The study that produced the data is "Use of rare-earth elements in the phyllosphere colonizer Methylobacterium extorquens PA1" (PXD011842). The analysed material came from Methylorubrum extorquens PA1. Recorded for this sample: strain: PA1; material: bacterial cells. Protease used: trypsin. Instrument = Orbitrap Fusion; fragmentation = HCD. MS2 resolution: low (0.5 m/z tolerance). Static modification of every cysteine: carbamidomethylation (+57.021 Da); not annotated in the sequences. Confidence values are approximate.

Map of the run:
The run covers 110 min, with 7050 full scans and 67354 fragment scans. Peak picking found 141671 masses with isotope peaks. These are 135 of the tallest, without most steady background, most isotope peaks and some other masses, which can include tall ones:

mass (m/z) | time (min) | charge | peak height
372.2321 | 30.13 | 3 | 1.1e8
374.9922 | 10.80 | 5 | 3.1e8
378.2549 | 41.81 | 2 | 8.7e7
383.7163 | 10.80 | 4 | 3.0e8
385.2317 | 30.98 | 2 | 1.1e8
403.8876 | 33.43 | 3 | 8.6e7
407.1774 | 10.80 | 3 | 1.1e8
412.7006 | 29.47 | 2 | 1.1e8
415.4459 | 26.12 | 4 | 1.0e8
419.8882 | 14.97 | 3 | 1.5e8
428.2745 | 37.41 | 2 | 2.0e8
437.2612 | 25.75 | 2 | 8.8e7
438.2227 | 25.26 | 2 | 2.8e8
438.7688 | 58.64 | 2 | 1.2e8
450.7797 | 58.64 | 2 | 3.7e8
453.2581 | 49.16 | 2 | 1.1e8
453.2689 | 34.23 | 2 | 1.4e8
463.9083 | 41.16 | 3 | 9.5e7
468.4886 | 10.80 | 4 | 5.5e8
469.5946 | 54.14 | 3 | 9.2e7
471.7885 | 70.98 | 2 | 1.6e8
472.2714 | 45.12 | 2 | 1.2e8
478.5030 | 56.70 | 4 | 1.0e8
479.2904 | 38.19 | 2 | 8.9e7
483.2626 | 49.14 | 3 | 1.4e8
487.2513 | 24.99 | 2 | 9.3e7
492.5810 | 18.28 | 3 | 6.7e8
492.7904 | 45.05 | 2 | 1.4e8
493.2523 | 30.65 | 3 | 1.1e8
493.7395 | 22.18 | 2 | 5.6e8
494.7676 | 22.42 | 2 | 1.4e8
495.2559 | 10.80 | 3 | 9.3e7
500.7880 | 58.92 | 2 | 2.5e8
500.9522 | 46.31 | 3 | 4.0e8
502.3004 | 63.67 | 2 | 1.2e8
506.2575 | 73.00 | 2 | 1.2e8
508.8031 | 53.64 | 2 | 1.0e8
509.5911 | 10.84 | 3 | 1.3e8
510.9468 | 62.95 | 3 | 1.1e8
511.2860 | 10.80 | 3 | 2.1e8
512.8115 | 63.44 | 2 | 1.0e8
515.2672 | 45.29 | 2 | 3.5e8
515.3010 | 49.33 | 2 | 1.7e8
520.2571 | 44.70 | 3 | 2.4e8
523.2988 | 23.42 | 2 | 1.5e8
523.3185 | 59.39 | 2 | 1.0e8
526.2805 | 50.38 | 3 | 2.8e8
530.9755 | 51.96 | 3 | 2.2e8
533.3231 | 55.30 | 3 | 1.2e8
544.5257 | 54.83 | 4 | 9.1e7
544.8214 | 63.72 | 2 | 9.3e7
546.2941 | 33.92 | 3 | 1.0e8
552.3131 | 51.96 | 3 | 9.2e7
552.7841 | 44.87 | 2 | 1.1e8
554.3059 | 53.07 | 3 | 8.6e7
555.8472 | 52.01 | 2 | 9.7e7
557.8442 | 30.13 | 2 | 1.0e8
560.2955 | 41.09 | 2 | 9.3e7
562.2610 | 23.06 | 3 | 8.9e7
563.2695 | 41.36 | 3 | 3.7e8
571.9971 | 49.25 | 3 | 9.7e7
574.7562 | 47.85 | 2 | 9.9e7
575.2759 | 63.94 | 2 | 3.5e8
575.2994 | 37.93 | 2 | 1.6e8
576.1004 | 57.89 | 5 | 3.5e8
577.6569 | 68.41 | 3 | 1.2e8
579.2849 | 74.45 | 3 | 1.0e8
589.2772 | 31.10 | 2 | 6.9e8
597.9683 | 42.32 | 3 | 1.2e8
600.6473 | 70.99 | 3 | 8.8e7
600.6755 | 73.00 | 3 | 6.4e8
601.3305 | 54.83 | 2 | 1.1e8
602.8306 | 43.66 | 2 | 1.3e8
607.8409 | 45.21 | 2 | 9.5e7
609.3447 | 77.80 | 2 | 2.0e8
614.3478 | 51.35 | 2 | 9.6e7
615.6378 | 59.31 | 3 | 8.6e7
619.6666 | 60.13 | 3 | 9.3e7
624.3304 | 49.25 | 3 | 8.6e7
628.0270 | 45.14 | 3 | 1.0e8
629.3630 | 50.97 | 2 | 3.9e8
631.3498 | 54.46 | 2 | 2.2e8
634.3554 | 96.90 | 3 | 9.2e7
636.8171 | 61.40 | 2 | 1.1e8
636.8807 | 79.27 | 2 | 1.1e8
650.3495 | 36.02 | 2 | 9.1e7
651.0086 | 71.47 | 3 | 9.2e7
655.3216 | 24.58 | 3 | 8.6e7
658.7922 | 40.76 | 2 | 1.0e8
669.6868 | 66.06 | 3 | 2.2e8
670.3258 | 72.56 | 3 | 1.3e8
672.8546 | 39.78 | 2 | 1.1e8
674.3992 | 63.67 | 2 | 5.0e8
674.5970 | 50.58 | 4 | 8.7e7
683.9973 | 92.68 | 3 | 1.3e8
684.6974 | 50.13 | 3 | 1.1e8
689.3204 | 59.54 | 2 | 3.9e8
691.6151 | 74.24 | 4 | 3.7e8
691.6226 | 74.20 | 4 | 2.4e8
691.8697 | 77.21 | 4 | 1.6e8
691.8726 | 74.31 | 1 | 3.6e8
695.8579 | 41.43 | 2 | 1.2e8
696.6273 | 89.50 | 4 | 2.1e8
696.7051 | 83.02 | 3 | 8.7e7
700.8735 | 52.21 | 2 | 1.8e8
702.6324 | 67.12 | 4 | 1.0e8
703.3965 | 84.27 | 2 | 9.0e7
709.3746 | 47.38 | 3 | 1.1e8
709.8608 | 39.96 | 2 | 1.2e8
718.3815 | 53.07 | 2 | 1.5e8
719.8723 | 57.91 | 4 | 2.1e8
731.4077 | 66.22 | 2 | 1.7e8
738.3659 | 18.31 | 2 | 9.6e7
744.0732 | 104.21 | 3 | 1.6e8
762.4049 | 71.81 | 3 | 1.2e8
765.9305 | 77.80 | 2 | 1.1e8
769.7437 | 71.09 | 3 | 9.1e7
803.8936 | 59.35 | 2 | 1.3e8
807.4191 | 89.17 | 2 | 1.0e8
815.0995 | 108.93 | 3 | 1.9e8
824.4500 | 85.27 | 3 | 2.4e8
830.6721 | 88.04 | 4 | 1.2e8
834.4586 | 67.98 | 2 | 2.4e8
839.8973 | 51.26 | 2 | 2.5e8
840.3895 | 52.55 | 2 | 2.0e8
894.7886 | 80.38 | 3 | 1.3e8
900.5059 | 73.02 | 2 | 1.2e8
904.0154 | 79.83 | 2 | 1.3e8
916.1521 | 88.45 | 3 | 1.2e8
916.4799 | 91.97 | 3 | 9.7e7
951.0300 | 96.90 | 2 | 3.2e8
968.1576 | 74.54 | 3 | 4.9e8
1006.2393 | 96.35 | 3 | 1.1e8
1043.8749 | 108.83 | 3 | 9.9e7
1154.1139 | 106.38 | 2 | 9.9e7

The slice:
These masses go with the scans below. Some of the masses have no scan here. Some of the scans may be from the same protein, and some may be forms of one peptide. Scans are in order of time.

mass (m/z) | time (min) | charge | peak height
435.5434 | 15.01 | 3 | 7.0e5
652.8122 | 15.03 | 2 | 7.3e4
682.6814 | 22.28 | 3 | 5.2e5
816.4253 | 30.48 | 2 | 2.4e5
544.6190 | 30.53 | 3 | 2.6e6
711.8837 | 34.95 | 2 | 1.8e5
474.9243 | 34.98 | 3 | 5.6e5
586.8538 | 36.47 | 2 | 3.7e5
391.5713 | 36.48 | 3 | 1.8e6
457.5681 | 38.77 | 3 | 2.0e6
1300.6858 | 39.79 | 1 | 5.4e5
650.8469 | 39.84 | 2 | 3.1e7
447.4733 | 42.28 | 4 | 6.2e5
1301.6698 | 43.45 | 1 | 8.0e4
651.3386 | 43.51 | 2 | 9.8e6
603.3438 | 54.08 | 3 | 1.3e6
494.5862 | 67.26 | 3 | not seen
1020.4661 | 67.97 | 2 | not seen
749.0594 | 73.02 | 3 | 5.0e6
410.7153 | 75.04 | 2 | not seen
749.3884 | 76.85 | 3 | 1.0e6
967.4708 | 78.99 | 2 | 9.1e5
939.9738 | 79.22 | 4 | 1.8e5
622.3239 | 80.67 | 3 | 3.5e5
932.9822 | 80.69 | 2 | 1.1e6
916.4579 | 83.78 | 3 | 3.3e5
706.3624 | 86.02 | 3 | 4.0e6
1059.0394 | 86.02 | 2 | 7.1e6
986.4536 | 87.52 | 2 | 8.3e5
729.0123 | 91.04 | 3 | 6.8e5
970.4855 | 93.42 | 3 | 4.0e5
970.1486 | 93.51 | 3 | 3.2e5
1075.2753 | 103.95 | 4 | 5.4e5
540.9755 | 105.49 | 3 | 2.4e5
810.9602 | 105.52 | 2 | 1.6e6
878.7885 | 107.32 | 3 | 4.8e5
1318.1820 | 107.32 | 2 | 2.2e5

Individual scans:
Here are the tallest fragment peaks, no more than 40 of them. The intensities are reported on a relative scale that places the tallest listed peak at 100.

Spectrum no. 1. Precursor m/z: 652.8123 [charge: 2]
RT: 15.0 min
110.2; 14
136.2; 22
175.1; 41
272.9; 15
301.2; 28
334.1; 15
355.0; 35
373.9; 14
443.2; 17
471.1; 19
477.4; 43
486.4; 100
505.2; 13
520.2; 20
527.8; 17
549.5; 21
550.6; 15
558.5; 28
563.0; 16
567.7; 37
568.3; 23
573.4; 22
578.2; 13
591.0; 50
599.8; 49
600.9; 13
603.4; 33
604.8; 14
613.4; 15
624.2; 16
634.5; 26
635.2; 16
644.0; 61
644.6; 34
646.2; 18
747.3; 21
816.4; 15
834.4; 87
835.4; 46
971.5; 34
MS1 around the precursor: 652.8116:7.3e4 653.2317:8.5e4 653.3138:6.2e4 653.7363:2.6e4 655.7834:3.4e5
Ranked matches: {"VAYHSNCNALR": "99%"}
Source protein: Fe-S oxidoreductase (BK022_27145, A0A1S1NNU6, Methylorubrum extorquens)
Peak identities:
110.2; 14 immonium H
136.2; 22 immonium Y
175.1; 41 y1
272.9; 15 none
301.2; 28 none
334.1; 15 b3
355.0; 35 none
373.9; 14 none
443.2; 17 a4
471.1; 19 b4
477.4; 43 none
486.4; 100 y8²⁺
505.2; 13 none
520.2; 20 none
527.8; 17 none
549.5; 21 none
550.6; 15 none
558.5; 28 none
563.0; 16 none
567.7; 37 y9²⁺
568.3; 23 none
573.4; 22 none
578.2; 13 none
591.0; 50 none
599.8; 49 none
600.9; 13 none
603.4; 33 y10²⁺
604.8; 14 none
613.4; 15 none
624.2; 16 none
634.5; 26 none
635.2; 16 none
644.0; 61 prec-H2O²⁺
644.6; 34 prec-NH3²⁺
646.2; 18 none
747.3; 21 y6
816.4; 15 y7-H2O
834.4; 87 y7
835.4; 46 y7 M+1
971.5; 34 y8

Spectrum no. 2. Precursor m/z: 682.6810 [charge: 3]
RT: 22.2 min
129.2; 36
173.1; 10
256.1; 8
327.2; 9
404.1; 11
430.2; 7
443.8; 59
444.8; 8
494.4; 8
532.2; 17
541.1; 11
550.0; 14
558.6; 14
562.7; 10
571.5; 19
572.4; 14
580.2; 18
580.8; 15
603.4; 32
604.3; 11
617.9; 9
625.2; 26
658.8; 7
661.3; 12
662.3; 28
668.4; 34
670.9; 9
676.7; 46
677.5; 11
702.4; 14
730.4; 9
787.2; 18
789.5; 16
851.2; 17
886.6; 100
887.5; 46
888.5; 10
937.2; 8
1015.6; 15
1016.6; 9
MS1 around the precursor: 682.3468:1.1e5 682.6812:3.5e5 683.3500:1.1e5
Ranked matches: {"AGQGRAMARMEEQVGLSVR": "25%", "other": "75%"}
Source protein: Nitrate- and nitrite sensing domain-containing protein (KEC54_21955, A0AAX3WEB7, Methylorubrum extorquens), if the peptide is right
Peak identities:
129.2; 36 b2
173.1; 10 none
256.1; 8 none
327.2; 9 none
404.1; 11 none
430.2; 7 b12³⁺
443.8; 59 none
444.8; 8 none
494.4; 8 none
532.2; 17 none
541.1; 11 none
550.0; 14 none
558.6; 14 none
562.7; 10 b16³⁺
571.5; 19 b11-H2O²⁺
572.4; 14 none
580.2; 18 b11²⁺
580.8; 15 none
603.4; 32 none
604.3; 11 none
617.9; 9 none
625.2; 26 none
658.8; 7 none
661.3; 12 none
662.3; 28 none
668.4; 34 none
670.9; 9 none
676.7; 46 prec-H2O³⁺
677.5; 11 none
702.4; 14 none
730.4; 9 none
787.2; 18 b15²⁺
789.5; 16 none
851.2; 17 none
886.6; 100 y16-H2O²⁺ or b17²⁺
887.5; 46 none
888.5; 10 none
937.2; 8 none
1015.6; 15 none
1016.6; 9 none

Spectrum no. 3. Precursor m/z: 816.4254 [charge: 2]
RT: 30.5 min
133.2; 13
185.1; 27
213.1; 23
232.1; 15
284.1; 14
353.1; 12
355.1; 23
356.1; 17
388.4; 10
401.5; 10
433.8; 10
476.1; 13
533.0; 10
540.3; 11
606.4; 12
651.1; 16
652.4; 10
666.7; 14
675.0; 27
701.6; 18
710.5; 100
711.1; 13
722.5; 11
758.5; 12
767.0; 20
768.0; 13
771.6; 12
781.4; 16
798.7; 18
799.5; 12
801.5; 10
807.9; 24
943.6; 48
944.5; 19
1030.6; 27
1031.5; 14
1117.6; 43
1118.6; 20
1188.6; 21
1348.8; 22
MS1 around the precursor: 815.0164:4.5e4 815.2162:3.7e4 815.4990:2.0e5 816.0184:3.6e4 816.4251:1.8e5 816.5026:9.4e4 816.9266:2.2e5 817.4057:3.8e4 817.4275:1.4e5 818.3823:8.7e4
Ranked matches: {"VIACASSPEKLETAR": "99%"}
Source protein: Alcohol dehydrogenase zinc-binding domain protein (Mchl_0924, B7L252, Methylorubrum extorquens)
Peak identities:
133.2; 13 none
185.1; 27 a2
213.1; 23 b2
232.1; 15 none
284.1; 14 b3
353.1; 12 none
355.1; 23 none
356.1; 17 none
388.4; 10 none
401.5; 10 none
433.8; 10 none
476.1; 13 none
533.0; 10 none
540.3; 11 none
606.4; 12 none
651.1; 16 none
652.4; 10 none
666.7; 14 none
675.0; 27 y12²⁺
701.6; 18 y13-H2O²⁺
710.5; 100 y13²⁺
711.1; 13 none
722.5; 11 none
758.5; 12 none
767.0; 20 y14²⁺
768.0; 13 none
771.6; 12 none
781.4; 16 none
798.7; 18 none
799.5; 12 none
801.5; 10 none
807.9; 24 none
943.6; 48 y8
944.5; 19 y8 M+1
1030.6; 27 y9
1031.5; 14 y9 M+1
1117.6; 43 y10
1118.6; 20 y10 M+1
1188.6; 21 y11
1348.8; 22 y12

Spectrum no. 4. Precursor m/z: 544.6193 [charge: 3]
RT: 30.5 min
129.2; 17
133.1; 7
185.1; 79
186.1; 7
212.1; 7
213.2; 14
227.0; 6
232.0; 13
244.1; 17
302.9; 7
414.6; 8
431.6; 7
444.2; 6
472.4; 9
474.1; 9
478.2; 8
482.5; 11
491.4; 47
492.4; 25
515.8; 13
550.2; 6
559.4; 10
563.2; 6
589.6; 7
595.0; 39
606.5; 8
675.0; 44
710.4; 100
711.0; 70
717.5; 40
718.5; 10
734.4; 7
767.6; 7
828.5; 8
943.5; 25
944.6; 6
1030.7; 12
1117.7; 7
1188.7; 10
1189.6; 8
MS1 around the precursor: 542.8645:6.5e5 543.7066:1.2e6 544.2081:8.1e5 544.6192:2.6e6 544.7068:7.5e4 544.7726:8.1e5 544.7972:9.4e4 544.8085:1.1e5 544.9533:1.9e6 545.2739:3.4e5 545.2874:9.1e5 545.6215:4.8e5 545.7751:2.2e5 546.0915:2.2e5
Same neutral mass as scan 3, in a different charge state and at about the same time. The peaks in common include that scan's b2, y8, y9, y10, y11, y12²⁺ and y13²⁺.
Ranked matches: {"VIACASSPEKLETAR": "99%"}
Source protein: Alcohol dehydrogenase zinc-binding domain protein (Mchl_0924, B7L252, Methylorubrum extorquens)
Peak identities:
129.2; 17 none
133.1; 7 none
185.1; 79 a2
186.1; 7 none
212.1; 7 none
213.2; 14 b2
227.0; 6 none
232.0; 13 none
244.1; 17 none
302.9; 7 none
414.6; 8 none
431.6; 7 none
444.2; 6 b4
472.4; 9 y8²⁺
474.1; 9 y13³⁺
478.2; 8 none
482.5; 11 none
491.4; 47 none
492.4; 25 none
515.8; 13 y9²⁺
550.2; 6 none
559.4; 10 y10²⁺
563.2; 6 none
589.6; 7 y5
595.0; 39 y11²⁺
606.5; 8 none
675.0; 44 y12²⁺
710.4; 100 y13²⁺
711.0; 70 none
717.5; 40 y6
718.5; 10 y6 M+1
734.4; 7 none
767.6; 7 none
828.5; 8 y7-H2O
943.5; 25 y8
944.6; 6 y8 M+1
1030.7; 12 y9
1117.7; 7 y10
1188.7; 10 y11
1189.6; 8 y11 M+1

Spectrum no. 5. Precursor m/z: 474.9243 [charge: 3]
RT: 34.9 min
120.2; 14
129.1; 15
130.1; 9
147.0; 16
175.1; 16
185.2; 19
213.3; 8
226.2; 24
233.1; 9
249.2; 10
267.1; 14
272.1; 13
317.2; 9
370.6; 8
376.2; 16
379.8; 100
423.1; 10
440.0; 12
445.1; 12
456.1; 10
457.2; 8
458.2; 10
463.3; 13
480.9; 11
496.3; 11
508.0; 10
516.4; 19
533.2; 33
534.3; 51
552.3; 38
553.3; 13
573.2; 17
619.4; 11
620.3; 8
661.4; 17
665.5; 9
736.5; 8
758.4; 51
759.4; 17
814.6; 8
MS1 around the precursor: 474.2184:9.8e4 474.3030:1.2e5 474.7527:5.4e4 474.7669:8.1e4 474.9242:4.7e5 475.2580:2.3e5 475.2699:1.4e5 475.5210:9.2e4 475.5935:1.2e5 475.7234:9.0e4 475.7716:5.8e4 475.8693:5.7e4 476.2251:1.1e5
Ranked matches: {"EHLTAIPQTDAVK": "99%"}
Source protein: Fe-S oxidoreductase (BK022_27145, A0A1S1NNU6, Methylorubrum extorquens)
Peak identities:
120.2; 14 none
129.1; 15 y1-H2O
130.1; 9 none
147.0; 16 y1
175.1; 16 none
185.2; 19 none
213.3; 8 none
226.2; 24 none
233.1; 9 none
249.2; 10 none
267.1; 14 b2
272.1; 13 none
317.2; 9 y3
370.6; 8 y7-H2O²⁺
376.2; 16 none
379.8; 100 y7²⁺
423.1; 10 none
440.0; 12 none
445.1; 12 none
456.1; 10 none
457.2; 8 none
458.2; 10 none
463.3; 13 none
480.9; 11 none
496.3; 11 b9²⁺
508.0; 10 none
516.4; 19 none
533.2; 33 y5
534.3; 51 b5-H2O
552.3; 38 b5
553.3; 13 b5 M+1
573.2; 17 none
619.4; 11 none
620.3; 8 none
661.4; 17 y6
665.5; 9 b6
736.5; 8 none
758.4; 51 y7
759.4; 17 y7 M+1
814.6; 8 none

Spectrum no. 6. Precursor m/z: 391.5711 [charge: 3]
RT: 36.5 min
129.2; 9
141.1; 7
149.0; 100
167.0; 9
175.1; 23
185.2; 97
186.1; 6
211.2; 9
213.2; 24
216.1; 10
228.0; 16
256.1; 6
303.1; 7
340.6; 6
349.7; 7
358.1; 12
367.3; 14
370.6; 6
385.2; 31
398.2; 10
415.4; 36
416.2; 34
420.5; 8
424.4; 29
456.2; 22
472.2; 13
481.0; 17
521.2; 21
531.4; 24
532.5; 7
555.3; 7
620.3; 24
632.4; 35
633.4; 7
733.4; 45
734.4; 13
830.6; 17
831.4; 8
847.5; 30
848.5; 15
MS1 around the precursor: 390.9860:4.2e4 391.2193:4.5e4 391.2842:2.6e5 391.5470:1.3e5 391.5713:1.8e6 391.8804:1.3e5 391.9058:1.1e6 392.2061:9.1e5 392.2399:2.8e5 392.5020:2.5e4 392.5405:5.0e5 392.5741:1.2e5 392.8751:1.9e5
Ranked matches: {"LVINTTDLKR": "99%"}
Source protein: Alpha/beta hydrolase (BK022_03185, A0A1S1P948, Methylorubrum extorquens)
Peak identities:
129.2; 9 none
141.1; 7 none
149.0; 100 none
167.0; 9 none
175.1; 23 y1
185.2; 97 a2
186.1; 6 none
211.2; 9 none
213.2; 24 b2
216.1; 10 none
228.0; 16 none
256.1; 6 none
303.1; 7 y2
340.6; 6 none
349.7; 7 none
358.1; 12 none
367.3; 14 y6²⁺
370.6; 6 none
385.2; 31 none
398.2; 10 y3-H2O
415.4; 36 y7-H2O²⁺
416.2; 34 none
420.5; 8 none
424.4; 29 y7²⁺
456.2; 22 none
472.2; 13 none
481.0; 17 y8²⁺
521.2; 21 none
531.4; 24 y4
532.5; 7 y4 M+1
555.3; 7 none
620.3; 24 none
632.4; 35 y5
633.4; 7 y5 M+1
733.4; 45 y6
734.4; 13 y6 M+1
830.6; 17 none
831.4; 8 none
847.5; 30 y7
848.5; 15 y7 M+1

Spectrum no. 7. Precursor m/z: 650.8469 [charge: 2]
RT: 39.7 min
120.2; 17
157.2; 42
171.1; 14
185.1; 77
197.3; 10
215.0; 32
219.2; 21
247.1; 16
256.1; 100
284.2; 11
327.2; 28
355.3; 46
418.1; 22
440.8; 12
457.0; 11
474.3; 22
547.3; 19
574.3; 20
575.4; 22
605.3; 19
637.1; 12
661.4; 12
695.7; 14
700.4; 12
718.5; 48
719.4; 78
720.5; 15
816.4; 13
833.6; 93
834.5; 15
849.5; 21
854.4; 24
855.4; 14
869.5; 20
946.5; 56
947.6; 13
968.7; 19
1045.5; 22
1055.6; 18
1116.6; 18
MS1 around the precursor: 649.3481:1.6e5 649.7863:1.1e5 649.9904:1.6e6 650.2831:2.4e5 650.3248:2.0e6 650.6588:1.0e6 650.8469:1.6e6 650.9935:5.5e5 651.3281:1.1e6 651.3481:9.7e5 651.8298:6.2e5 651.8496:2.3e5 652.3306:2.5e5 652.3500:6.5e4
Ranked matches: {"AIAVINGDEATAR": "99%"}
Source protein: Glutamine amidotransferase (BK022_18205, Q8RPA2, Methylorubrum extorquens)
Peak identities:
120.2; 17 none
157.2; 42 a2
171.1; 14 none
185.1; 77 b2
197.3; 10 none
215.0; 32 none
219.2; 21 none
247.1; 16 none
256.1; 100 b3
284.2; 11 none
327.2; 28 a4
355.3; 46 b4
418.1; 22 none
440.8; 12 none
457.0; 11 none
474.3; 22 none
547.3; 19 y5
574.3; 20 none
575.4; 22 none
605.3; 19 none
637.1; 12 none
661.4; 12 none
695.7; 14 none
700.4; 12 none
718.5; 48 none
719.4; 78 y7
720.5; 15 y7 M+1
816.4; 13 y8-NH3
833.6; 93 y8
834.5; 15 y8 M+1
849.5; 21 none
854.4; 24 none
855.4; 14 none
869.5; 20 none
946.5; 56 y9
947.6; 13 y9 M+1
968.7; 19 none
1045.5; 22 y10
1055.6; 18 b11
1116.6; 18 y11

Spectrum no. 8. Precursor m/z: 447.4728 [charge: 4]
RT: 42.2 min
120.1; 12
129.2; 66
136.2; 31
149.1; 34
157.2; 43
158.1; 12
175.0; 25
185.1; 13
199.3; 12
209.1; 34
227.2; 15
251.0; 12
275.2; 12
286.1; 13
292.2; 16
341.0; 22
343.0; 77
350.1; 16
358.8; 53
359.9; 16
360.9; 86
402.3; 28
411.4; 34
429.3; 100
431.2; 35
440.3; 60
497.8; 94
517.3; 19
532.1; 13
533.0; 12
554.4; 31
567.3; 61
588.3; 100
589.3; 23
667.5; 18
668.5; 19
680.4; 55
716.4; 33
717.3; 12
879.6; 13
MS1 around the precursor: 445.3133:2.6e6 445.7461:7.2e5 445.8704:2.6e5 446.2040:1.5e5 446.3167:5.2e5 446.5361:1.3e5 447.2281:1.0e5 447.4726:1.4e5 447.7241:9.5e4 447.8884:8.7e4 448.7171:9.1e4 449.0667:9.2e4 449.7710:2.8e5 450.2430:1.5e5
Ranked matches: {"AHGADDLIDYKADNLR": "99%"}
Source protein: Alcohol dehydrogenase zinc-binding domain protein (Mchl_0924, B7L252, Methylorubrum extorquens)
Peak identities:
120.1; 12 none
129.2; 66 none
136.2; 31 immonium Y
149.1; 34 none
157.2; 43 y1-H2O
158.1; 12 none
175.0; 25 y1
185.1; 13 none
199.3; 12 none
209.1; 34 b2
227.2; 15 none
251.0; 12 none
275.2; 12 none
286.1; 13 none
292.2; 16 none
341.0; 22 b7²⁺
343.0; 77 none
350.1; 16 none
358.8; 53 y6²⁺
359.9; 16 none
360.9; 86 none
402.3; 28 y3
411.4; 34 none
429.3; 100 none
431.2; 35 none
440.3; 60 none
497.8; 94 y8²⁺
517.3; 19 y4
532.1; 13 none
533.0; 12 none
554.4; 31 y9²⁺
567.3; 61 b6
588.3; 100 y5
589.3; 23 y5 M+1
667.5; 18 none
668.5; 19 y11²⁺
680.4; 55 b7
716.4; 33 y6
717.3; 12 y6 M+1
879.6; 13 y7

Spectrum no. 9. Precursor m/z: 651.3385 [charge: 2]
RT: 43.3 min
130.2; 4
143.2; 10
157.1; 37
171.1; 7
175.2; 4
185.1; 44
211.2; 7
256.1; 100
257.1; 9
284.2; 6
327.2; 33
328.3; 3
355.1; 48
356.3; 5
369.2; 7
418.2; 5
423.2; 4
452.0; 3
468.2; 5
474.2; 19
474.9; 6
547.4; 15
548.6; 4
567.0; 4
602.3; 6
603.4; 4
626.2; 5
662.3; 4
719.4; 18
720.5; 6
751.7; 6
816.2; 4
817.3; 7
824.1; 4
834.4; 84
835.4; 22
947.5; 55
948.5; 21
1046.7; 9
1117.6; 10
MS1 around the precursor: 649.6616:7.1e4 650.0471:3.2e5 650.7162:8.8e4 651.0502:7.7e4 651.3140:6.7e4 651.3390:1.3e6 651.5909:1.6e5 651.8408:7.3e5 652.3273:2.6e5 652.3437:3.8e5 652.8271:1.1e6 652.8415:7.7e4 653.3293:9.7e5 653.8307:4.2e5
Compared with scan 7, the neutral mass is about 0.98 Da heavier. Recurring here: that scan's b2, b3, b4, y5 and y7.
Ranked matches: {"AIAVIN[Deamidated]GDEATAR": "90%"}
Source protein: Glutamine amidotransferase (BK022_18205, Q8RPA2, Methylorubrum extorquens)
Peak identities:
130.2; 4 none
143.2; 10 none
157.1; 37 a2
171.1; 7 none
175.2; 4 y1
185.1; 44 b2
211.2; 7 none
256.1; 100 b3
257.1; 9 none
284.2; 6 none
327.2; 33 a4
328.3; 3 none
355.1; 48 b4
356.3; 5 b4 M+1
369.2; 7 none
418.2; 5 y4
423.2; 4 none
452.0; 3 none
468.2; 5 b5
474.2; 19 y9²⁺
474.9; 6 none
547.4; 15 y5
548.6; 4 y5 M+1
567.0; 4 none
602.3; 6 none
603.4; 4 none
626.2; 5 none
662.3; 4 y6
719.4; 18 y7
720.5; 6 y7 M+1
751.7; 6 none
816.2; 4 y8-H2O
817.3; 7 y8-NH3
824.1; 4 none
834.4; 84 y8
835.4; 22 y8 M+1
947.5; 55 y9
948.5; 21 y9 M+1
1046.7; 9 y10
1117.6; 10 y11

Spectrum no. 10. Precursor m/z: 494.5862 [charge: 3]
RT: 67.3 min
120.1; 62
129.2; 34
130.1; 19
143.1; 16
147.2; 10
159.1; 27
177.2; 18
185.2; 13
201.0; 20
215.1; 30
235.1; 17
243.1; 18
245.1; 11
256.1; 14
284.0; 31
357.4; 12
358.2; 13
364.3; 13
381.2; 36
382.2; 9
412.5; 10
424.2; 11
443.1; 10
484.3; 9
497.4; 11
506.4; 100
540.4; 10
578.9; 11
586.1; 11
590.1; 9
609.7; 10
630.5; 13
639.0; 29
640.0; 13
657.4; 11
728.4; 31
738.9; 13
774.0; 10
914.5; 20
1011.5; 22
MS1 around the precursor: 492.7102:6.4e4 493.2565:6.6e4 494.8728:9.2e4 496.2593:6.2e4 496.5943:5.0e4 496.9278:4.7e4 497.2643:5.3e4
Ranked matches: {"IEDLPWAEFPHK": "99%"}
Source protein: Fe-S oxidoreductase (BK022_27145, A0A1S1NNU6, Methylorubrum extorquens)
Peak identities:
120.1; 62 immonium F
129.2; 34 y1-H2O
130.1; 19 none
143.1; 16 none
147.2; 10 y1
159.1; 27 immonium W
177.2; 18 none
185.2; 13 none
201.0; 20 none
215.1; 30 a2
235.1; 17 none
243.1; 18 b2
245.1; 11 none
256.1; 14 none
284.0; 31 y2
357.4; 12 none
358.2; 13 b3
364.3; 13 none
381.2; 36 y3
382.2; 9 y3 M+1
412.5; 10 none
424.2; 11 none
443.1; 10 none
484.3; 9 none
497.4; 11 y8-H2O²⁺
506.4; 100 y8²⁺
540.4; 10 none
578.9; 11 none
586.1; 11 none
590.1; 9 none
609.7; 10 none
630.5; 13 none
639.0; 29 none
640.0; 13 none
657.4; 11 y5
728.4; 31 y6
738.9; 13 none
774.0; 10 none
914.5; 20 y7
1011.5; 22 y8

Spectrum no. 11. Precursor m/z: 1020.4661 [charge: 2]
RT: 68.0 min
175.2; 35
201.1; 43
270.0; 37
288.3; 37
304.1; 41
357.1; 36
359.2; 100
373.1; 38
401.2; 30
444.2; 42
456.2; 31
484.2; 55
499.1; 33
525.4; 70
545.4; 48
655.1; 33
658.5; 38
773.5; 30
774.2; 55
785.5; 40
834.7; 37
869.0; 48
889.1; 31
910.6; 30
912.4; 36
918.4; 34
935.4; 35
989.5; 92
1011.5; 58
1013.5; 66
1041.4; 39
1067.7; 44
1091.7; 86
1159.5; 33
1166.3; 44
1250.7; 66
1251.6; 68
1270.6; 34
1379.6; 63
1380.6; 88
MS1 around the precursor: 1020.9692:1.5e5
Ranked matches: no peptide assigned

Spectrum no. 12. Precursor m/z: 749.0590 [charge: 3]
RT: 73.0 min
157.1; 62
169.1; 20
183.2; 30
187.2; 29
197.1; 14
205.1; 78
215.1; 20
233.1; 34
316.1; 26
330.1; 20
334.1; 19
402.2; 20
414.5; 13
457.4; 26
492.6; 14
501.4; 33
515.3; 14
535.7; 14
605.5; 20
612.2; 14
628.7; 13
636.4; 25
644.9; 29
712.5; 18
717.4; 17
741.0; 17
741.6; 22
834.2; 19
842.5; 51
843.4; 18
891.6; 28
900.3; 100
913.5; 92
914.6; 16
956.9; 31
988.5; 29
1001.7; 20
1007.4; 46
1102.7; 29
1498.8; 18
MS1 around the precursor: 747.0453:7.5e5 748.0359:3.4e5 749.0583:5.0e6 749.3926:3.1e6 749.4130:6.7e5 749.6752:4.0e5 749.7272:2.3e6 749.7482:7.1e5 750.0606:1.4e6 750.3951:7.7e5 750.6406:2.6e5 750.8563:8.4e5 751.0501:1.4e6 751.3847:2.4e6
Ranked matches: {"TMTIDGQPIWNGTSDLIVRK": "99%"}
Source protein: Glutamine amidotransferase (BK022_18205, Q8RPA2, Methylorubrum extorquens)
Peak identities:
157.1; 62 none
169.1; 20 none
183.2; 30 none
187.2; 29 none
197.1; 14 none
205.1; 78 a2
215.1; 20 b2-H2O
233.1; 34 b2
316.1; 26 b3-H2O
330.1; 20 none
334.1; 19 b3
402.2; 20 y3
414.5; 13 none
457.4; 26 none
492.6; 14 none
501.4; 33 none
515.3; 14 y4
535.7; 14 none
605.5; 20 none
612.2; 14 none
628.7; 13 y5
636.4; 25 none
644.9; 29 y11²⁺
712.5; 18 none
717.4; 17 none
741.0; 17 y13-H2O²⁺
741.6; 22 none
834.2; 19 none
842.5; 51 y15²⁺
843.4; 18 none
891.6; 28 none
900.3; 100 y16²⁺
913.5; 92 b17-H2O²⁺ or y8-H2O
914.6; 16 none
956.9; 31 y17²⁺
988.5; 29 y9
1001.7; 20 none
1007.4; 46 y18²⁺
1102.7; 29 y10
1498.8; 18 y13

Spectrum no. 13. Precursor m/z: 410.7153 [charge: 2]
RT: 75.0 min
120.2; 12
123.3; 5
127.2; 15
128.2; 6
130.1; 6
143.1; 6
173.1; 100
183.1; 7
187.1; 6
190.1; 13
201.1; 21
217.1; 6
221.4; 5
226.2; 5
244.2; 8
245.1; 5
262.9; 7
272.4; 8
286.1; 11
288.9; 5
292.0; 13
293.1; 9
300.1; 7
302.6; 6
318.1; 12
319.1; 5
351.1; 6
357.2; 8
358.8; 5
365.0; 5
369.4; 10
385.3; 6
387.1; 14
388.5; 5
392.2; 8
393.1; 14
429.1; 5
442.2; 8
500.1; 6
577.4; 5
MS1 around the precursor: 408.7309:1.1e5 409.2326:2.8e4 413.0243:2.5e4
Ranked matches: no peptide assigned

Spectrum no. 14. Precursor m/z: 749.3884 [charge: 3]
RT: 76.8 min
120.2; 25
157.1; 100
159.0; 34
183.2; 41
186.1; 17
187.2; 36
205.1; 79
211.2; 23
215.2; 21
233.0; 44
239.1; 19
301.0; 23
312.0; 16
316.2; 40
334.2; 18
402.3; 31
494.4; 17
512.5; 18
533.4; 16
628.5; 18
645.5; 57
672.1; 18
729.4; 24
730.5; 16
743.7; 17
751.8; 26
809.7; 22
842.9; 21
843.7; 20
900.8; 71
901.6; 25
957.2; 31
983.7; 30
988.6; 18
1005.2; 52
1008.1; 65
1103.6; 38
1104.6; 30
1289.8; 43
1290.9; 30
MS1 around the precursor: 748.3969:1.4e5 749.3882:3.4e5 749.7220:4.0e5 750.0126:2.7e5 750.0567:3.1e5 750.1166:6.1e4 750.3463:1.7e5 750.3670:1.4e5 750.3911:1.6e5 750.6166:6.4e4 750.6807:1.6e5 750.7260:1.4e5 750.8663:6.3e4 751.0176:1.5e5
Compared with scan 12, this peptide measures about 0.99 Da heavier. The peaks in common include that scan's b2, b3, y3, y5, y9, y15²⁺ and y17²⁺.
Ranked matches: {"TMTIDGQPIWN[Deamidated]GTSDLIVRK": "98%"}
Source protein: Glutamine amidotransferase (BK022_18205, Q8RPA2, Methylorubrum extorquens)
Peak identities:
120.2; 25 none
157.1; 100 none
159.0; 34 immonium W
183.2; 41 none
186.1; 17 none
187.2; 36 none
205.1; 79 a2
211.2; 23 none
215.2; 21 b2-H2O
233.0; 44 b2
239.1; 19 none
301.0; 23 none
312.0; 16 none
316.2; 40 b3-H2O
334.2; 18 b3
402.3; 31 y3
494.4; 17 none
512.5; 18 none
533.4; 16 none
628.5; 18 y5
645.5; 57 y11²⁺
672.1; 18 y18³⁺
729.4; 24 b7-H2O
730.5; 16 none
743.7; 17 none
751.8; 26 none
809.7; 22 b15²⁺
842.9; 21 y15²⁺
843.7; 20 none
900.8; 71 y16²⁺
901.6; 25 none
957.2; 31 y17²⁺
983.7; 30 none
988.6; 18 y9
1005.2; 52 none
1008.1; 65 none
1103.6; 38 y10
1104.6; 30 y10 M+1
1289.8; 43 y11
1290.9; 30 y11 M+1

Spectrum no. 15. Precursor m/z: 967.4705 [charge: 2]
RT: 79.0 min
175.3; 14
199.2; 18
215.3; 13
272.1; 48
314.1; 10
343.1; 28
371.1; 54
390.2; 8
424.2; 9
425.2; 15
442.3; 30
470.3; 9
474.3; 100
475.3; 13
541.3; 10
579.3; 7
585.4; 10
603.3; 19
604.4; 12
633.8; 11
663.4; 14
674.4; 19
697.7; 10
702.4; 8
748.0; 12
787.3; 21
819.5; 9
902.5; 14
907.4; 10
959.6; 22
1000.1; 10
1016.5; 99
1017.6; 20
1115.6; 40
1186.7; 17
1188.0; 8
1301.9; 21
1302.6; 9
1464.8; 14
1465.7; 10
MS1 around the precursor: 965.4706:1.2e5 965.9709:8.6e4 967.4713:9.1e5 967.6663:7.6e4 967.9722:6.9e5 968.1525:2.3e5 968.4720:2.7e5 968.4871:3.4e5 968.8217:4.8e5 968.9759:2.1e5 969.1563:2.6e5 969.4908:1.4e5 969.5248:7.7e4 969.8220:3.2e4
Ranked matches: {"GVDVVYDAVGGDLAEPAMR": "99%"}
Source protein: Alcohol dehydrogenase zinc-binding domain protein (Mchl_0924, B7L252, Methylorubrum extorquens)
Peak identities:
175.3; 14 y1
199.2; 18 none
215.3; 13 none
272.1; 48 b3
314.1; 10 none
343.1; 28 a4
371.1; 54 b4
390.2; 8 none
424.2; 9 none
425.2; 15 none
442.3; 30 a5
470.3; 9 b5
474.3; 100 y4
475.3; 13 y4 M+1
541.3; 10 none
579.3; 7 none
585.4; 10 none
603.3; 19 y5
604.4; 12 none
633.8; 11 none
663.4; 14 none
674.4; 19 y6
697.7; 10 none
702.4; 8 none
748.0; 12 none
787.3; 21 y7
819.5; 9 b8
902.5; 14 y8
907.4; 10 none
959.6; 22 y9
1000.1; 10 none
1016.5; 99 y10
1017.6; 20 y10 M+1
1115.6; 40 y11
1186.7; 17 y12
1188.0; 8 none
1301.9; 21 y13
1302.6; 9 none
1464.8; 14 y14
1465.7; 10 y14 M+1

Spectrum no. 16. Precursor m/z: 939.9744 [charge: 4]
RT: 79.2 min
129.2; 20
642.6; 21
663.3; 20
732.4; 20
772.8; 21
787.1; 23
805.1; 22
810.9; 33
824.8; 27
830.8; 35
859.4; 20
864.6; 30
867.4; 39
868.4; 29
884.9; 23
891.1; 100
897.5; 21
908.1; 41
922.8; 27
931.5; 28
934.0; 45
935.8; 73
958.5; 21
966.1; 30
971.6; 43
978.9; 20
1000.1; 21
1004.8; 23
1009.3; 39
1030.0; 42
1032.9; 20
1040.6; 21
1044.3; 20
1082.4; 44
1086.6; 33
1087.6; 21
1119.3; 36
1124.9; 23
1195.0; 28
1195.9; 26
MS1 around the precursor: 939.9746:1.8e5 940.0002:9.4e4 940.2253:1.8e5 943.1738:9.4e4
Ranked matches: unknown

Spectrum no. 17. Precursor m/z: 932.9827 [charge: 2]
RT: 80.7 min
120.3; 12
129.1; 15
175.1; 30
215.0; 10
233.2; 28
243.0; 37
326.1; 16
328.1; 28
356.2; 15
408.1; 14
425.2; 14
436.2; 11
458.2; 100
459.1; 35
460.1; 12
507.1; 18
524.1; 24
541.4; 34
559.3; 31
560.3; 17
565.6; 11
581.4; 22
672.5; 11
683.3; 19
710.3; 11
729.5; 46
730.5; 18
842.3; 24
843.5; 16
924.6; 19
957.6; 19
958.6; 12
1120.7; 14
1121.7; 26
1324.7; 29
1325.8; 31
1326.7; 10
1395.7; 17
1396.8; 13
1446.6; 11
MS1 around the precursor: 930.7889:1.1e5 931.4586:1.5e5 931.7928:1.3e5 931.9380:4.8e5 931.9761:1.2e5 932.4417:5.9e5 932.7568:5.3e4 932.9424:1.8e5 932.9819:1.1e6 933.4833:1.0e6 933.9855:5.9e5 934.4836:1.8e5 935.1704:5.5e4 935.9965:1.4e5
Ranked matches: {"GANLNAGFYDLGLTPSVR": "99%"}
Source protein: Alpha/beta hydrolase (BK022_03185, A0A1S1P948, Methylorubrum extorquens)
Peak identities:
120.3; 12 immonium F
129.1; 15 b2
175.1; 30 y1
215.0; 10 a3
233.2; 28 none
243.0; 37 b3
326.1; 16 none
328.1; 28 a4
356.2; 15 b4
408.1; 14 none
425.2; 14 none
436.2; 11 none
458.2; 100 y4
459.1; 35 y4 M+1
460.1; 12 none
507.1; 18 none
524.1; 24 none
541.4; 34 b6
559.3; 31 y5
560.3; 17 none
565.6; 11 none
581.4; 22 none
672.5; 11 y6
683.3; 19 none
710.3; 11 none
729.5; 46 y7
730.5; 18 y7 M+1
842.3; 24 none
843.5; 16 none
924.6; 19 none
957.6; 19 y9
958.6; 12 y9 M+1
1120.7; 14 y10
1121.7; 26 none
1324.7; 29 y12
1325.8; 31 none
1326.7; 10 none
1395.7; 17 y13
1396.8; 13 y13 M+1
1446.6; 11 none

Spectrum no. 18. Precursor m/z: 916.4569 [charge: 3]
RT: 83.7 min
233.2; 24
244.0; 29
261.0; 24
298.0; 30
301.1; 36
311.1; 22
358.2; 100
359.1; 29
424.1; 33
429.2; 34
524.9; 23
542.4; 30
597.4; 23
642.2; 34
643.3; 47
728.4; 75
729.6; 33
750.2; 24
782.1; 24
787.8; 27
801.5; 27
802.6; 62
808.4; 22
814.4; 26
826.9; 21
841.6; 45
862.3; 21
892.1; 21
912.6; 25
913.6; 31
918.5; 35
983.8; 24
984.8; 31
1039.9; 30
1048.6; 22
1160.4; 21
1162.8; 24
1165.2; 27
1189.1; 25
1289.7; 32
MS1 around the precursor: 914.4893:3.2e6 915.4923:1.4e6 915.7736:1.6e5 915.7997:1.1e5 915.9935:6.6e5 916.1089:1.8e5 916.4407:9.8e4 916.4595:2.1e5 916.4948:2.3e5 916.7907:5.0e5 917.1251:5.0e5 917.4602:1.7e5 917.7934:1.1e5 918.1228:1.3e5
Ranked matches: {"LAPEHPYPAALEDCEAAALWLAGPGK": "90%"}
Source protein: Alpha/beta hydrolase (BK022_03185, A0A1S1P948, Methylorubrum extorquens)
Peak identities:
233.2; 24 none
244.0; 29 none
261.0; 24 none
298.0; 30 none
301.1; 36 y3
311.1; 22 none
358.2; 100 y4
359.1; 29 y4 M+1
424.1; 33 none
429.2; 34 y5
524.9; 23 none
542.4; 30 y6
597.4; 23 none
642.2; 34 none
643.3; 47 none
728.4; 75 y7
729.6; 33 none
750.2; 24 none
782.1; 24 none
787.8; 27 none
801.5; 27 none
802.6; 62 none
808.4; 22 b7
814.4; 26 none
826.9; 21 none
841.6; 45 y8
862.3; 21 none
892.1; 21 none
912.6; 25 y9
913.6; 31 none
918.5; 35 b17²⁺
983.8; 24 y10
984.8; 31 none
1039.9; 30 none
1048.6; 22 none
1160.4; 21 none
1162.8; 24 none
1165.2; 27 none
1189.1; 25 none
1289.7; 32 b12

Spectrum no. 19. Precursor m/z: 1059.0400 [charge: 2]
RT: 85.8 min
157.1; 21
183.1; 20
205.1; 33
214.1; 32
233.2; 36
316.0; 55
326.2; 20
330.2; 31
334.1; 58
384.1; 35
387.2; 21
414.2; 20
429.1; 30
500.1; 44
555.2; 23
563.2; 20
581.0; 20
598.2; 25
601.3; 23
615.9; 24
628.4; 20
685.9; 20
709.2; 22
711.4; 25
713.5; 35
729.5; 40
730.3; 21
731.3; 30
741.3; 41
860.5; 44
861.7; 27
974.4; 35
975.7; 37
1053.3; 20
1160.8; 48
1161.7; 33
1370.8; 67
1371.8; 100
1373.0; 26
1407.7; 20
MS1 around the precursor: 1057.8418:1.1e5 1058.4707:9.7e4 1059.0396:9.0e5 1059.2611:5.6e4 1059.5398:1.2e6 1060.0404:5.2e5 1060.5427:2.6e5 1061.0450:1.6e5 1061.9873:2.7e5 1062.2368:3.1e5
Compared with scan 12, the neutral mass is about 128.09 Da lighter. The peaks in common include that scan's b2 and b3. Moved by the same mass, divided by the ion's charge: scan 12's y4 to 387.2 (y3 here), y5 to 500.1 (y4 here), y9 to 860.5 (y8 here), y10 to 974.4 (y9 here), y11²⁺ to 581.0 (y10²⁺ here).
Ranked matches: {"TMTIDGQPIWNGTSDLIVR": "90%"}
Source protein: Glutamine amidotransferase (BK022_18205, Q8RPA2, Methylorubrum extorquens)
Peak identities:
157.1; 21 y1-H2O
183.1; 20 none
205.1; 33 a2
214.1; 32 none
233.2; 36 b2
316.0; 55 b3-H2O
326.2; 20 none
330.2; 31 none
334.1; 58 b3
384.1; 35 none
387.2; 21 y3
414.2; 20 none
429.1; 30 b4-H2O
500.1; 44 y4
555.2; 23 none
563.2; 20 none
581.0; 20 y10²⁺
598.2; 25 y5-NH3
601.3; 23 b6-H2O
615.9; 24 none
628.4; 20 y11-H2O²⁺
685.9; 20 y12²⁺
709.2; 22 none
711.4; 25 none
713.5; 35 none
729.5; 40 none
730.3; 21 none
731.3; 30 none
741.3; 41 none
860.5; 44 y8
861.7; 27 y8 M+1
974.4; 35 y9
975.7; 37 none
1053.3; 20 none
1160.8; 48 y10
1161.7; 33 y10 M+1
1370.8; 67 y12
1371.8; 100 none
1373.0; 26 none
1407.7; 20 none

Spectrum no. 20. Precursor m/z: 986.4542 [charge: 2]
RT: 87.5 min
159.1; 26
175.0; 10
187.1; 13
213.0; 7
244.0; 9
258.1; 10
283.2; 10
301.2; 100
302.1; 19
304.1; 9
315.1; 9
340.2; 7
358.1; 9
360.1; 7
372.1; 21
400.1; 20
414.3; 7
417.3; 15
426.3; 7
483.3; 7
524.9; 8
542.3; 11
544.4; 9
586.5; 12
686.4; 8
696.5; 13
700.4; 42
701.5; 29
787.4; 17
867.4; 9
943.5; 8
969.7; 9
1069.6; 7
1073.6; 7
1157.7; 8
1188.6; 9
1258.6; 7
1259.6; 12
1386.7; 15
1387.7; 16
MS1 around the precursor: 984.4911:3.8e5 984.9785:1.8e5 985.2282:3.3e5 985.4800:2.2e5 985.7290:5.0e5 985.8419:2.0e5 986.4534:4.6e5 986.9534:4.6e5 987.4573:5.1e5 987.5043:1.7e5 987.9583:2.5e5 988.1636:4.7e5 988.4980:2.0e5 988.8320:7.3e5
Ranked matches: {"GGWVWGAADEQDPWLER": "99%"}
Source protein: Alpha/beta hydrolase (BK022_03185, A0A1S1P948, Methylorubrum extorquens)
Peak identities:
159.1; 26 immonium W
175.0; 10 y1
187.1; 13 none
213.0; 7 none
244.0; 9 none
258.1; 10 none
283.2; 10 b3-H2O
301.2; 100 b3
302.1; 19 none
304.1; 9 y2
315.1; 9 none
340.2; 7 none
358.1; 9 none
360.1; 7 none
372.1; 21 none
400.1; 20 b4
414.3; 7 none
417.3; 15 y3
426.3; 7 none
483.3; 7 none
524.9; 8 none
542.3; 11 none
544.4; 9 none
586.5; 12 b5 or y4-NH3
686.4; 8 a7
696.5; 13 none
700.4; 42 y5
701.5; 29 none
787.4; 17 none
867.4; 9 none
943.5; 8 y7
969.7; 9 none
1069.6; 7 none
1073.6; 7 none
1157.7; 8 none
1188.6; 9 none
1258.6; 7 y10
1259.6; 12 none
1386.7; 15 y12
1387.7; 16 y12 M+1

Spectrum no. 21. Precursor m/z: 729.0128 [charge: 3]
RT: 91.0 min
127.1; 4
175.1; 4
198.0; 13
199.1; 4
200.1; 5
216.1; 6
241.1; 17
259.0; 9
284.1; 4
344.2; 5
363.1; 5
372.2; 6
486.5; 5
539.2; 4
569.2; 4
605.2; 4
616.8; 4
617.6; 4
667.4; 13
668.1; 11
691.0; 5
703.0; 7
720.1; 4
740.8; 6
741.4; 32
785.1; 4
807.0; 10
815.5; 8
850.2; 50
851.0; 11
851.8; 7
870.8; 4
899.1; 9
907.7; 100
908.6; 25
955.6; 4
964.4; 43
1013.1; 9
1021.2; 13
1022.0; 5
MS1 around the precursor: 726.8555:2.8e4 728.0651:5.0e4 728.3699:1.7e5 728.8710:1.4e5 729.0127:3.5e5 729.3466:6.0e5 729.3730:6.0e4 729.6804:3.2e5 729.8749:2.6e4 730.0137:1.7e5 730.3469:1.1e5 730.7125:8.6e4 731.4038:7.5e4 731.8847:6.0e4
Ranked matches: no reliable match

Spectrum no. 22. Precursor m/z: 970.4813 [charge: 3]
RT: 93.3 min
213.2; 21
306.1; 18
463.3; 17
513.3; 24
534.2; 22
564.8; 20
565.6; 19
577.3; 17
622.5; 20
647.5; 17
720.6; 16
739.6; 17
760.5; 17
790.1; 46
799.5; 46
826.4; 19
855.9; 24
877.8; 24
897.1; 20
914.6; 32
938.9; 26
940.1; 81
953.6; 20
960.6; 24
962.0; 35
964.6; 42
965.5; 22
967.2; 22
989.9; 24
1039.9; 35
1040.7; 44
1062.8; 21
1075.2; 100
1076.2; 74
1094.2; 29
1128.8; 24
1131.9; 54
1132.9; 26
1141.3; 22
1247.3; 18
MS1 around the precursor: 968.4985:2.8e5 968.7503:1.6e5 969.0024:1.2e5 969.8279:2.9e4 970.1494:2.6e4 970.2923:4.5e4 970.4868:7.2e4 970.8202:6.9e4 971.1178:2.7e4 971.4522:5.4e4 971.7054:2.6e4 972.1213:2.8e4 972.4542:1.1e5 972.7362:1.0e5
Ranked matches: none found

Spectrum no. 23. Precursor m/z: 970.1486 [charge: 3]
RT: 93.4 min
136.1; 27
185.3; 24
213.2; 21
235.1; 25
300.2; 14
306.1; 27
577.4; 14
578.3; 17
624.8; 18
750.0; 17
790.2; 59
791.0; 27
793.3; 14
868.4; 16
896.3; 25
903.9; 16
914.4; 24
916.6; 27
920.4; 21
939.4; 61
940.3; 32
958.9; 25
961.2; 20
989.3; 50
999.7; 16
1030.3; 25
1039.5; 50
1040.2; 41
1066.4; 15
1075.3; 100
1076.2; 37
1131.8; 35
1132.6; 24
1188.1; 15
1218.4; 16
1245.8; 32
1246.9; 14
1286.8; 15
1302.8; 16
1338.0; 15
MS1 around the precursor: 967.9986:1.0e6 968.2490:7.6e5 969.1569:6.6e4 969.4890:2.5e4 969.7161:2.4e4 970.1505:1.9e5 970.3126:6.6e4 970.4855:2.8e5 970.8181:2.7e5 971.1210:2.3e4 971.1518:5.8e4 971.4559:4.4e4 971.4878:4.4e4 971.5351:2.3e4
Ranked matches: {"YAAIDLLATVSPDGGTDRDTLADAVMTR": "90%"}
Source protein: EF-P lysine aminoacylase GenX (BK022_25730, A0A1S1P1V8, Methylorubrum extorquens)
Peak identities:
136.1; 27 immonium Y
185.3; 24 none
213.2; 21 none
235.1; 25 b2
300.2; 14 none
306.1; 27 b3
577.4; 14 y5
578.3; 17 none
624.8; 18 y11²⁺
750.0; 17 none
790.2; 59 y15²⁺
791.0; 27 none
793.3; 14 none
868.4; 16 none
896.3; 25 y17²⁺
903.9; 16 none
914.4; 24 b9-H2O
916.6; 27 none
920.4; 21 none
939.4; 61 y18²⁺
940.3; 32 none
958.9; 25 none
961.2; 20 none
989.3; 50 y19²⁺
999.7; 16 none
1030.3; 25 none
1039.5; 50 y20²⁺
1040.2; 41 none
1066.4; 15 none
1075.3; 100 y21²⁺
1076.2; 37 none
1131.8; 35 y22²⁺
1132.6; 24 none
1188.1; 15 y23²⁺
1218.4; 16 none
1245.8; 32 y24²⁺
1246.9; 14 none
1286.8; 15 none
1302.8; 16 none
1338.0; 15 y26²⁺

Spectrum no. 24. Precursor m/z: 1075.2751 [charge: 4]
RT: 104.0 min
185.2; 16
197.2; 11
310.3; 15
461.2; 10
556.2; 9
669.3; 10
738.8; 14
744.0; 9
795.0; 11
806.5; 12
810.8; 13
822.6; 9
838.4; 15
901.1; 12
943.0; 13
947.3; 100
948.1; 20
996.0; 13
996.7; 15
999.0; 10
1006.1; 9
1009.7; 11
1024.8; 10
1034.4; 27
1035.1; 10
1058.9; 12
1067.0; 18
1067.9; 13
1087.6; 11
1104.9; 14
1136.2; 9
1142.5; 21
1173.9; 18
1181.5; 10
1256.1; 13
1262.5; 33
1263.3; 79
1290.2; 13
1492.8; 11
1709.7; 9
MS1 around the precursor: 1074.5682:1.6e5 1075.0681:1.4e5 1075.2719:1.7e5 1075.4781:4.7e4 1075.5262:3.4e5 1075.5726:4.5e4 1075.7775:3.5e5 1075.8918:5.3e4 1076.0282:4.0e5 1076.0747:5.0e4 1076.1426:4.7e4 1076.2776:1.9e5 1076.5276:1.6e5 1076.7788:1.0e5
Ranked matches: unidentified

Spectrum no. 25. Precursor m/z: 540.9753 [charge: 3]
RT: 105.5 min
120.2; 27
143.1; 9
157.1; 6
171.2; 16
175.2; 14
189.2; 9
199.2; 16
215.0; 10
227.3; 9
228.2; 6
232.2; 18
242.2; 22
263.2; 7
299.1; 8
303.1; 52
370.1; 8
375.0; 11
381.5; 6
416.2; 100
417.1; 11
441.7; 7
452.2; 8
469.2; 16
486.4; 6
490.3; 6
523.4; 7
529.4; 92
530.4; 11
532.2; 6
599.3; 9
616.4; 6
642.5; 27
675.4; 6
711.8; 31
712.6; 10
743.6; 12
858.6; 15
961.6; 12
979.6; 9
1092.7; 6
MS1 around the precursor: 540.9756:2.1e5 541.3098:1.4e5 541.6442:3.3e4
Ranked matches: {"VAALNFFDTLIIAGR": "99%"}
Source protein: Alcohol dehydrogenase zinc-binding domain protein (Mchl_0924, B7L252, Methylorubrum extorquens)
Peak identities:
120.2; 27 immonium F
143.1; 9 a2
157.1; 6 y1-H2O
171.2; 16 b2
175.2; 14 y1
189.2; 9 none
199.2; 16 none
215.0; 10 none
227.3; 9 none
228.2; 6 none
232.2; 18 y2
242.2; 22 b3
263.2; 7 none
299.1; 8 none
303.1; 52 y3
370.1; 8 none
375.0; 11 none
381.5; 6 none
416.2; 100 y4
417.1; 11 y4 M+1
441.7; 7 none
452.2; 8 b5-NH3
469.2; 16 b5
486.4; 6 none
490.3; 6 b9²⁺
523.4; 7 none
529.4; 92 y5
530.4; 11 y5 M+1
532.2; 6 none
599.3; 9 none
616.4; 6 b6
642.5; 27 y6
675.4; 6 none
711.8; 31 none
712.6; 10 none
743.6; 12 y7
858.6; 15 y8
961.6; 12 b9-H2O
979.6; 9 b9
1092.7; 6 b10

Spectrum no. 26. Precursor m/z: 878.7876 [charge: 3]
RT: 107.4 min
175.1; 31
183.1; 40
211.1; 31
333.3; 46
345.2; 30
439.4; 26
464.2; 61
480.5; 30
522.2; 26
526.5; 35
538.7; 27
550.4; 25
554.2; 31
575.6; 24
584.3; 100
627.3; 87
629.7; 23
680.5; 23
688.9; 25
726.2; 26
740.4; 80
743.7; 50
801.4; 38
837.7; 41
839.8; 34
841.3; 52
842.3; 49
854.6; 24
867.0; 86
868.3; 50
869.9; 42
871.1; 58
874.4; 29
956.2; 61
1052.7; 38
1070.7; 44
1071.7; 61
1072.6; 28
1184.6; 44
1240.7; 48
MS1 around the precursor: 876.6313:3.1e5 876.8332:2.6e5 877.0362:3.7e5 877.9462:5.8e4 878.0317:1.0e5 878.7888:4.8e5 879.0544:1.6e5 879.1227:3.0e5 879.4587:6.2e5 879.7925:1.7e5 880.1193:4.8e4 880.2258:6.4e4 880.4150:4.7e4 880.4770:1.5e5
Ranked matches: {"GLPPALFTVGTADPLLDDTLYMSAR": "90%"}
Source protein: Alpha/beta hydrolase (BK022_03185, A0A1S1P948, Methylorubrum extorquens)
Peak identities:
175.1; 31 y1
183.1; 40 none
211.1; 31 none
333.3; 46 y3
345.2; 30 none
439.4; 26 none
464.2; 61 y4
480.5; 30 none
522.2; 26 none
526.5; 35 none
538.7; 27 none
550.4; 25 none
554.2; 31 none
575.6; 24 none
584.3; 100 none
627.3; 87 y5
629.7; 23 none
680.5; 23 none
688.9; 25 y12-H2O²⁺
726.2; 26 b15²⁺
740.4; 80 y6
743.7; 50 none
801.4; 38 none
837.7; 41 none
839.8; 34 b17²⁺
841.3; 52 y15²⁺ or y7
842.3; 49 none
854.6; 24 none
867.0; 86 none
868.3; 50 none
869.9; 42 y16²⁺
871.1; 58 none
874.4; 29 none
956.2; 61 none
1052.7; 38 none
1070.7; 44 none
1071.7; 61 y9
1072.6; 28 y9 M+1
1184.6; 44 y10
1240.7; 48 b13

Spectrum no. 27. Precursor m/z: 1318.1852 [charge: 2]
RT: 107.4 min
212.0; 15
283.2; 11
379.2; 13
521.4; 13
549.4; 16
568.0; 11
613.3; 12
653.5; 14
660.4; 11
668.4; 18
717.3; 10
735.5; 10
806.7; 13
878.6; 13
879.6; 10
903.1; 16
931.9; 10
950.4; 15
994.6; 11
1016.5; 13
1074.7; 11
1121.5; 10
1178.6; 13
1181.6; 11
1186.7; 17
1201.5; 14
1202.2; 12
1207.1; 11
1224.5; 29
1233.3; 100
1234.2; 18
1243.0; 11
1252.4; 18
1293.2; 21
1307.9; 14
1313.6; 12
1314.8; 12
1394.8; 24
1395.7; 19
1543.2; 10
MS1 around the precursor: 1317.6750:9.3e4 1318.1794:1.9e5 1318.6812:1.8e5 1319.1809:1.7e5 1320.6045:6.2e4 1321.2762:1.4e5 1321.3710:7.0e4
Ranked matches: {"GLPPALFTVGTADPLLDDTLYMSAR with an M+1 precursor": "60%", "other": "40%"}
Source protein: Alpha/beta hydrolase (BK022_03185, A0A1S1P948, Methylorubrum extorquens), if the peptide is right
Peak identities:
212.0; 15 none
283.2; 11 none
379.2; 13 none
521.4; 13 a6
549.4; 16 b6
568.0; 11 none
613.3; 12 none
653.5; 14 none
660.4; 11 none
668.4; 18 a7
717.3; 10 none
735.5; 10 none
806.7; 13 none
878.6; 13 b9-H2O
879.6; 10 none
903.1; 16 none
931.9; 10 none
950.4; 15 none
994.6; 11 none
1016.5; 13 none
1074.7; 11 none
1121.5; 10 none
1178.6; 13 none
1181.6; 11 none
1186.7; 17 none
1201.5; 14 none
1202.2; 12 none
1207.1; 11 none
1224.5; 29 none
1233.3; 100 none
1234.2; 18 none
1243.0; 11 none
1252.4; 18 none
1293.2; 21 none
1307.9; 14 none
1313.6; 12 none
1314.8; 12 none
1394.8; 24 y12
1395.7; 19 y12 M+1
1543.2; 10 none

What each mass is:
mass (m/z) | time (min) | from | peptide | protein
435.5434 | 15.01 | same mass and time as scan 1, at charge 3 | VAYHSNCNALR | Fe-S oxidoreductase (A0A1S1NNU6)
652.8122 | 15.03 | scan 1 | VAYHSNCNALR | Fe-S oxidoreductase (A0A1S1NNU6)
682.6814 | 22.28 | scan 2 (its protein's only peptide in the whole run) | AGQGRAMARMEEQVGLSVR (only a guess) | Nitrate- and nitrite sensing domain-containing protein (A0AAX3WEB7), if the peptide is right (rests on one peptide)
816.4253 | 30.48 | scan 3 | VIACASSPEKLETAR | Alcohol dehydrogenase zinc-binding domain protein (B7L252)
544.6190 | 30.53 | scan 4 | VIACASSPEKLETAR | Alcohol dehydrogenase zinc-binding domain protein (B7L252)
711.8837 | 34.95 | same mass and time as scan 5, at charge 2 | EHLTAIPQTDAVK | Fe-S oxidoreductase (A0A1S1NNU6)
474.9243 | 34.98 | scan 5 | EHLTAIPQTDAVK | Fe-S oxidoreductase (A0A1S1NNU6)
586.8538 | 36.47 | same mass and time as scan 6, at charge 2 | LVINTTDLKR | Alpha/beta hydrolase (A0A1S1P948)
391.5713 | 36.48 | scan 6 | LVINTTDLKR | Alpha/beta hydrolase (A0A1S1P948)
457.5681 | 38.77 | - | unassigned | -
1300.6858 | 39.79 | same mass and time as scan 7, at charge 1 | AIAVINGDEATAR | Glutamine amidotransferase (Q8RPA2)
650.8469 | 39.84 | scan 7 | AIAVINGDEATAR | Glutamine amidotransferase (Q8RPA2)
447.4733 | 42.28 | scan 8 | AHGADDLIDYKADNLR | Alcohol dehydrogenase zinc-binding domain protein (B7L252)
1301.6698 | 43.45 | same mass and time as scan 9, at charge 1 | AIAVIN[Deamidated]GDEATAR | Glutamine amidotransferase (Q8RPA2)
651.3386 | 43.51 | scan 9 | AIAVIN[Deamidated]GDEATAR | Glutamine amidotransferase (Q8RPA2)
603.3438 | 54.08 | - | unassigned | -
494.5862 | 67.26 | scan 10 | IEDLPWAEFPHK | Fe-S oxidoreductase (A0A1S1NNU6)
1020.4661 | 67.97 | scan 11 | unassigned | -
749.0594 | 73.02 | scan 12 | TMTIDGQPIWNGTSDLIVRK | Glutamine amidotransferase (Q8RPA2)
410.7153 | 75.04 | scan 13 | unassigned | -
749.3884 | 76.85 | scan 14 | TMTIDGQPIWN[Deamidated]GTSDLIVRK | Glutamine amidotransferase (Q8RPA2)
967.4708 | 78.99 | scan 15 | GVDVVYDAVGGDLAEPAMR | Alcohol dehydrogenase zinc-binding domain protein (B7L252)
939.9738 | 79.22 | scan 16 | unassigned | -
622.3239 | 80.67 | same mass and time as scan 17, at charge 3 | GANLNAGFYDLGLTPSVR | Alpha/beta hydrolase (A0A1S1P948)
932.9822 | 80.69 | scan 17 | GANLNAGFYDLGLTPSVR | Alpha/beta hydrolase (A0A1S1P948)
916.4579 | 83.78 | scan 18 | LAPEHPYPAALEDCEAAALWLAGPGK | Alpha/beta hydrolase (A0A1S1P948)
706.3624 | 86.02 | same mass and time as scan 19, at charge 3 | TMTIDGQPIWNGTSDLIVR | Glutamine amidotransferase (Q8RPA2)
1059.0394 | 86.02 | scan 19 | TMTIDGQPIWNGTSDLIVR | Glutamine amidotransferase (Q8RPA2)
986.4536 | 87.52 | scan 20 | GGWVWGAADEQDPWLER | Alpha/beta hydrolase (A0A1S1P948)
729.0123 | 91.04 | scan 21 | unassigned | -
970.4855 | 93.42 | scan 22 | unassigned | -
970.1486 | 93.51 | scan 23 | YAAIDLLATVSPDGGTDRDTLADAVMTR | EF-P lysine aminoacylase GenX (A0A1S1P1V8)
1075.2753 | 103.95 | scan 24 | unassigned | -
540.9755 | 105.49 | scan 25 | VAALNFFDTLIIAGR | Alcohol dehydrogenase zinc-binding domain protein (B7L252)
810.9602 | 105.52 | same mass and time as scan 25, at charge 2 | VAALNFFDTLIIAGR | Alcohol dehydrogenase zinc-binding domain protein (B7L252)
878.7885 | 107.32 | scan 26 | GLPPALFTVGTADPLLDDTLYMSAR | Alpha/beta hydrolase (A0A1S1P948)
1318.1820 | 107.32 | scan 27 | GLPPALFTVGTADPLLDDTLYMSAR with an M+1 precursor (uncertain) | Alpha/beta hydrolase (A0A1S1P948), if the peptide is right

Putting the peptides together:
- Scans 1, 5 and 10: 3 peptides of Fe-S oxidoreductase (BK022_27145, A0A1S1NNU6, Methylorubrum extorquens). These scans cover residues 85-97 and 116-138 of its 247 residues.
- Scans 3, 4, 8, 15 and 25: 4 peptides of Alcohol dehydrogenase zinc-binding domain protein (Mchl_0924, B7L252, Methylorubrum extorquens). These scans cover residues 36-50, 167-197 and 208-226 of its 326 residues.
- Scans 6, 17, 18, 20 and 26: 5 peptides of Alpha/beta hydrolase (BK022_03185, A0A1S1P948, Methylorubrum extorquens). These scans cover residues 94-110, 126-151, 190-207, 214-223 and 249-273 of its 316 residues. Scan 27 may belong here too.
- Scans 7, 9, 12, 14 and 19: 3 peptides of Glutamine amidotransferase (BK022_18205, Q8RPA2, Methylorubrum extorquens). These scans cover residues 10-22 and 36-55 of its 115 residues.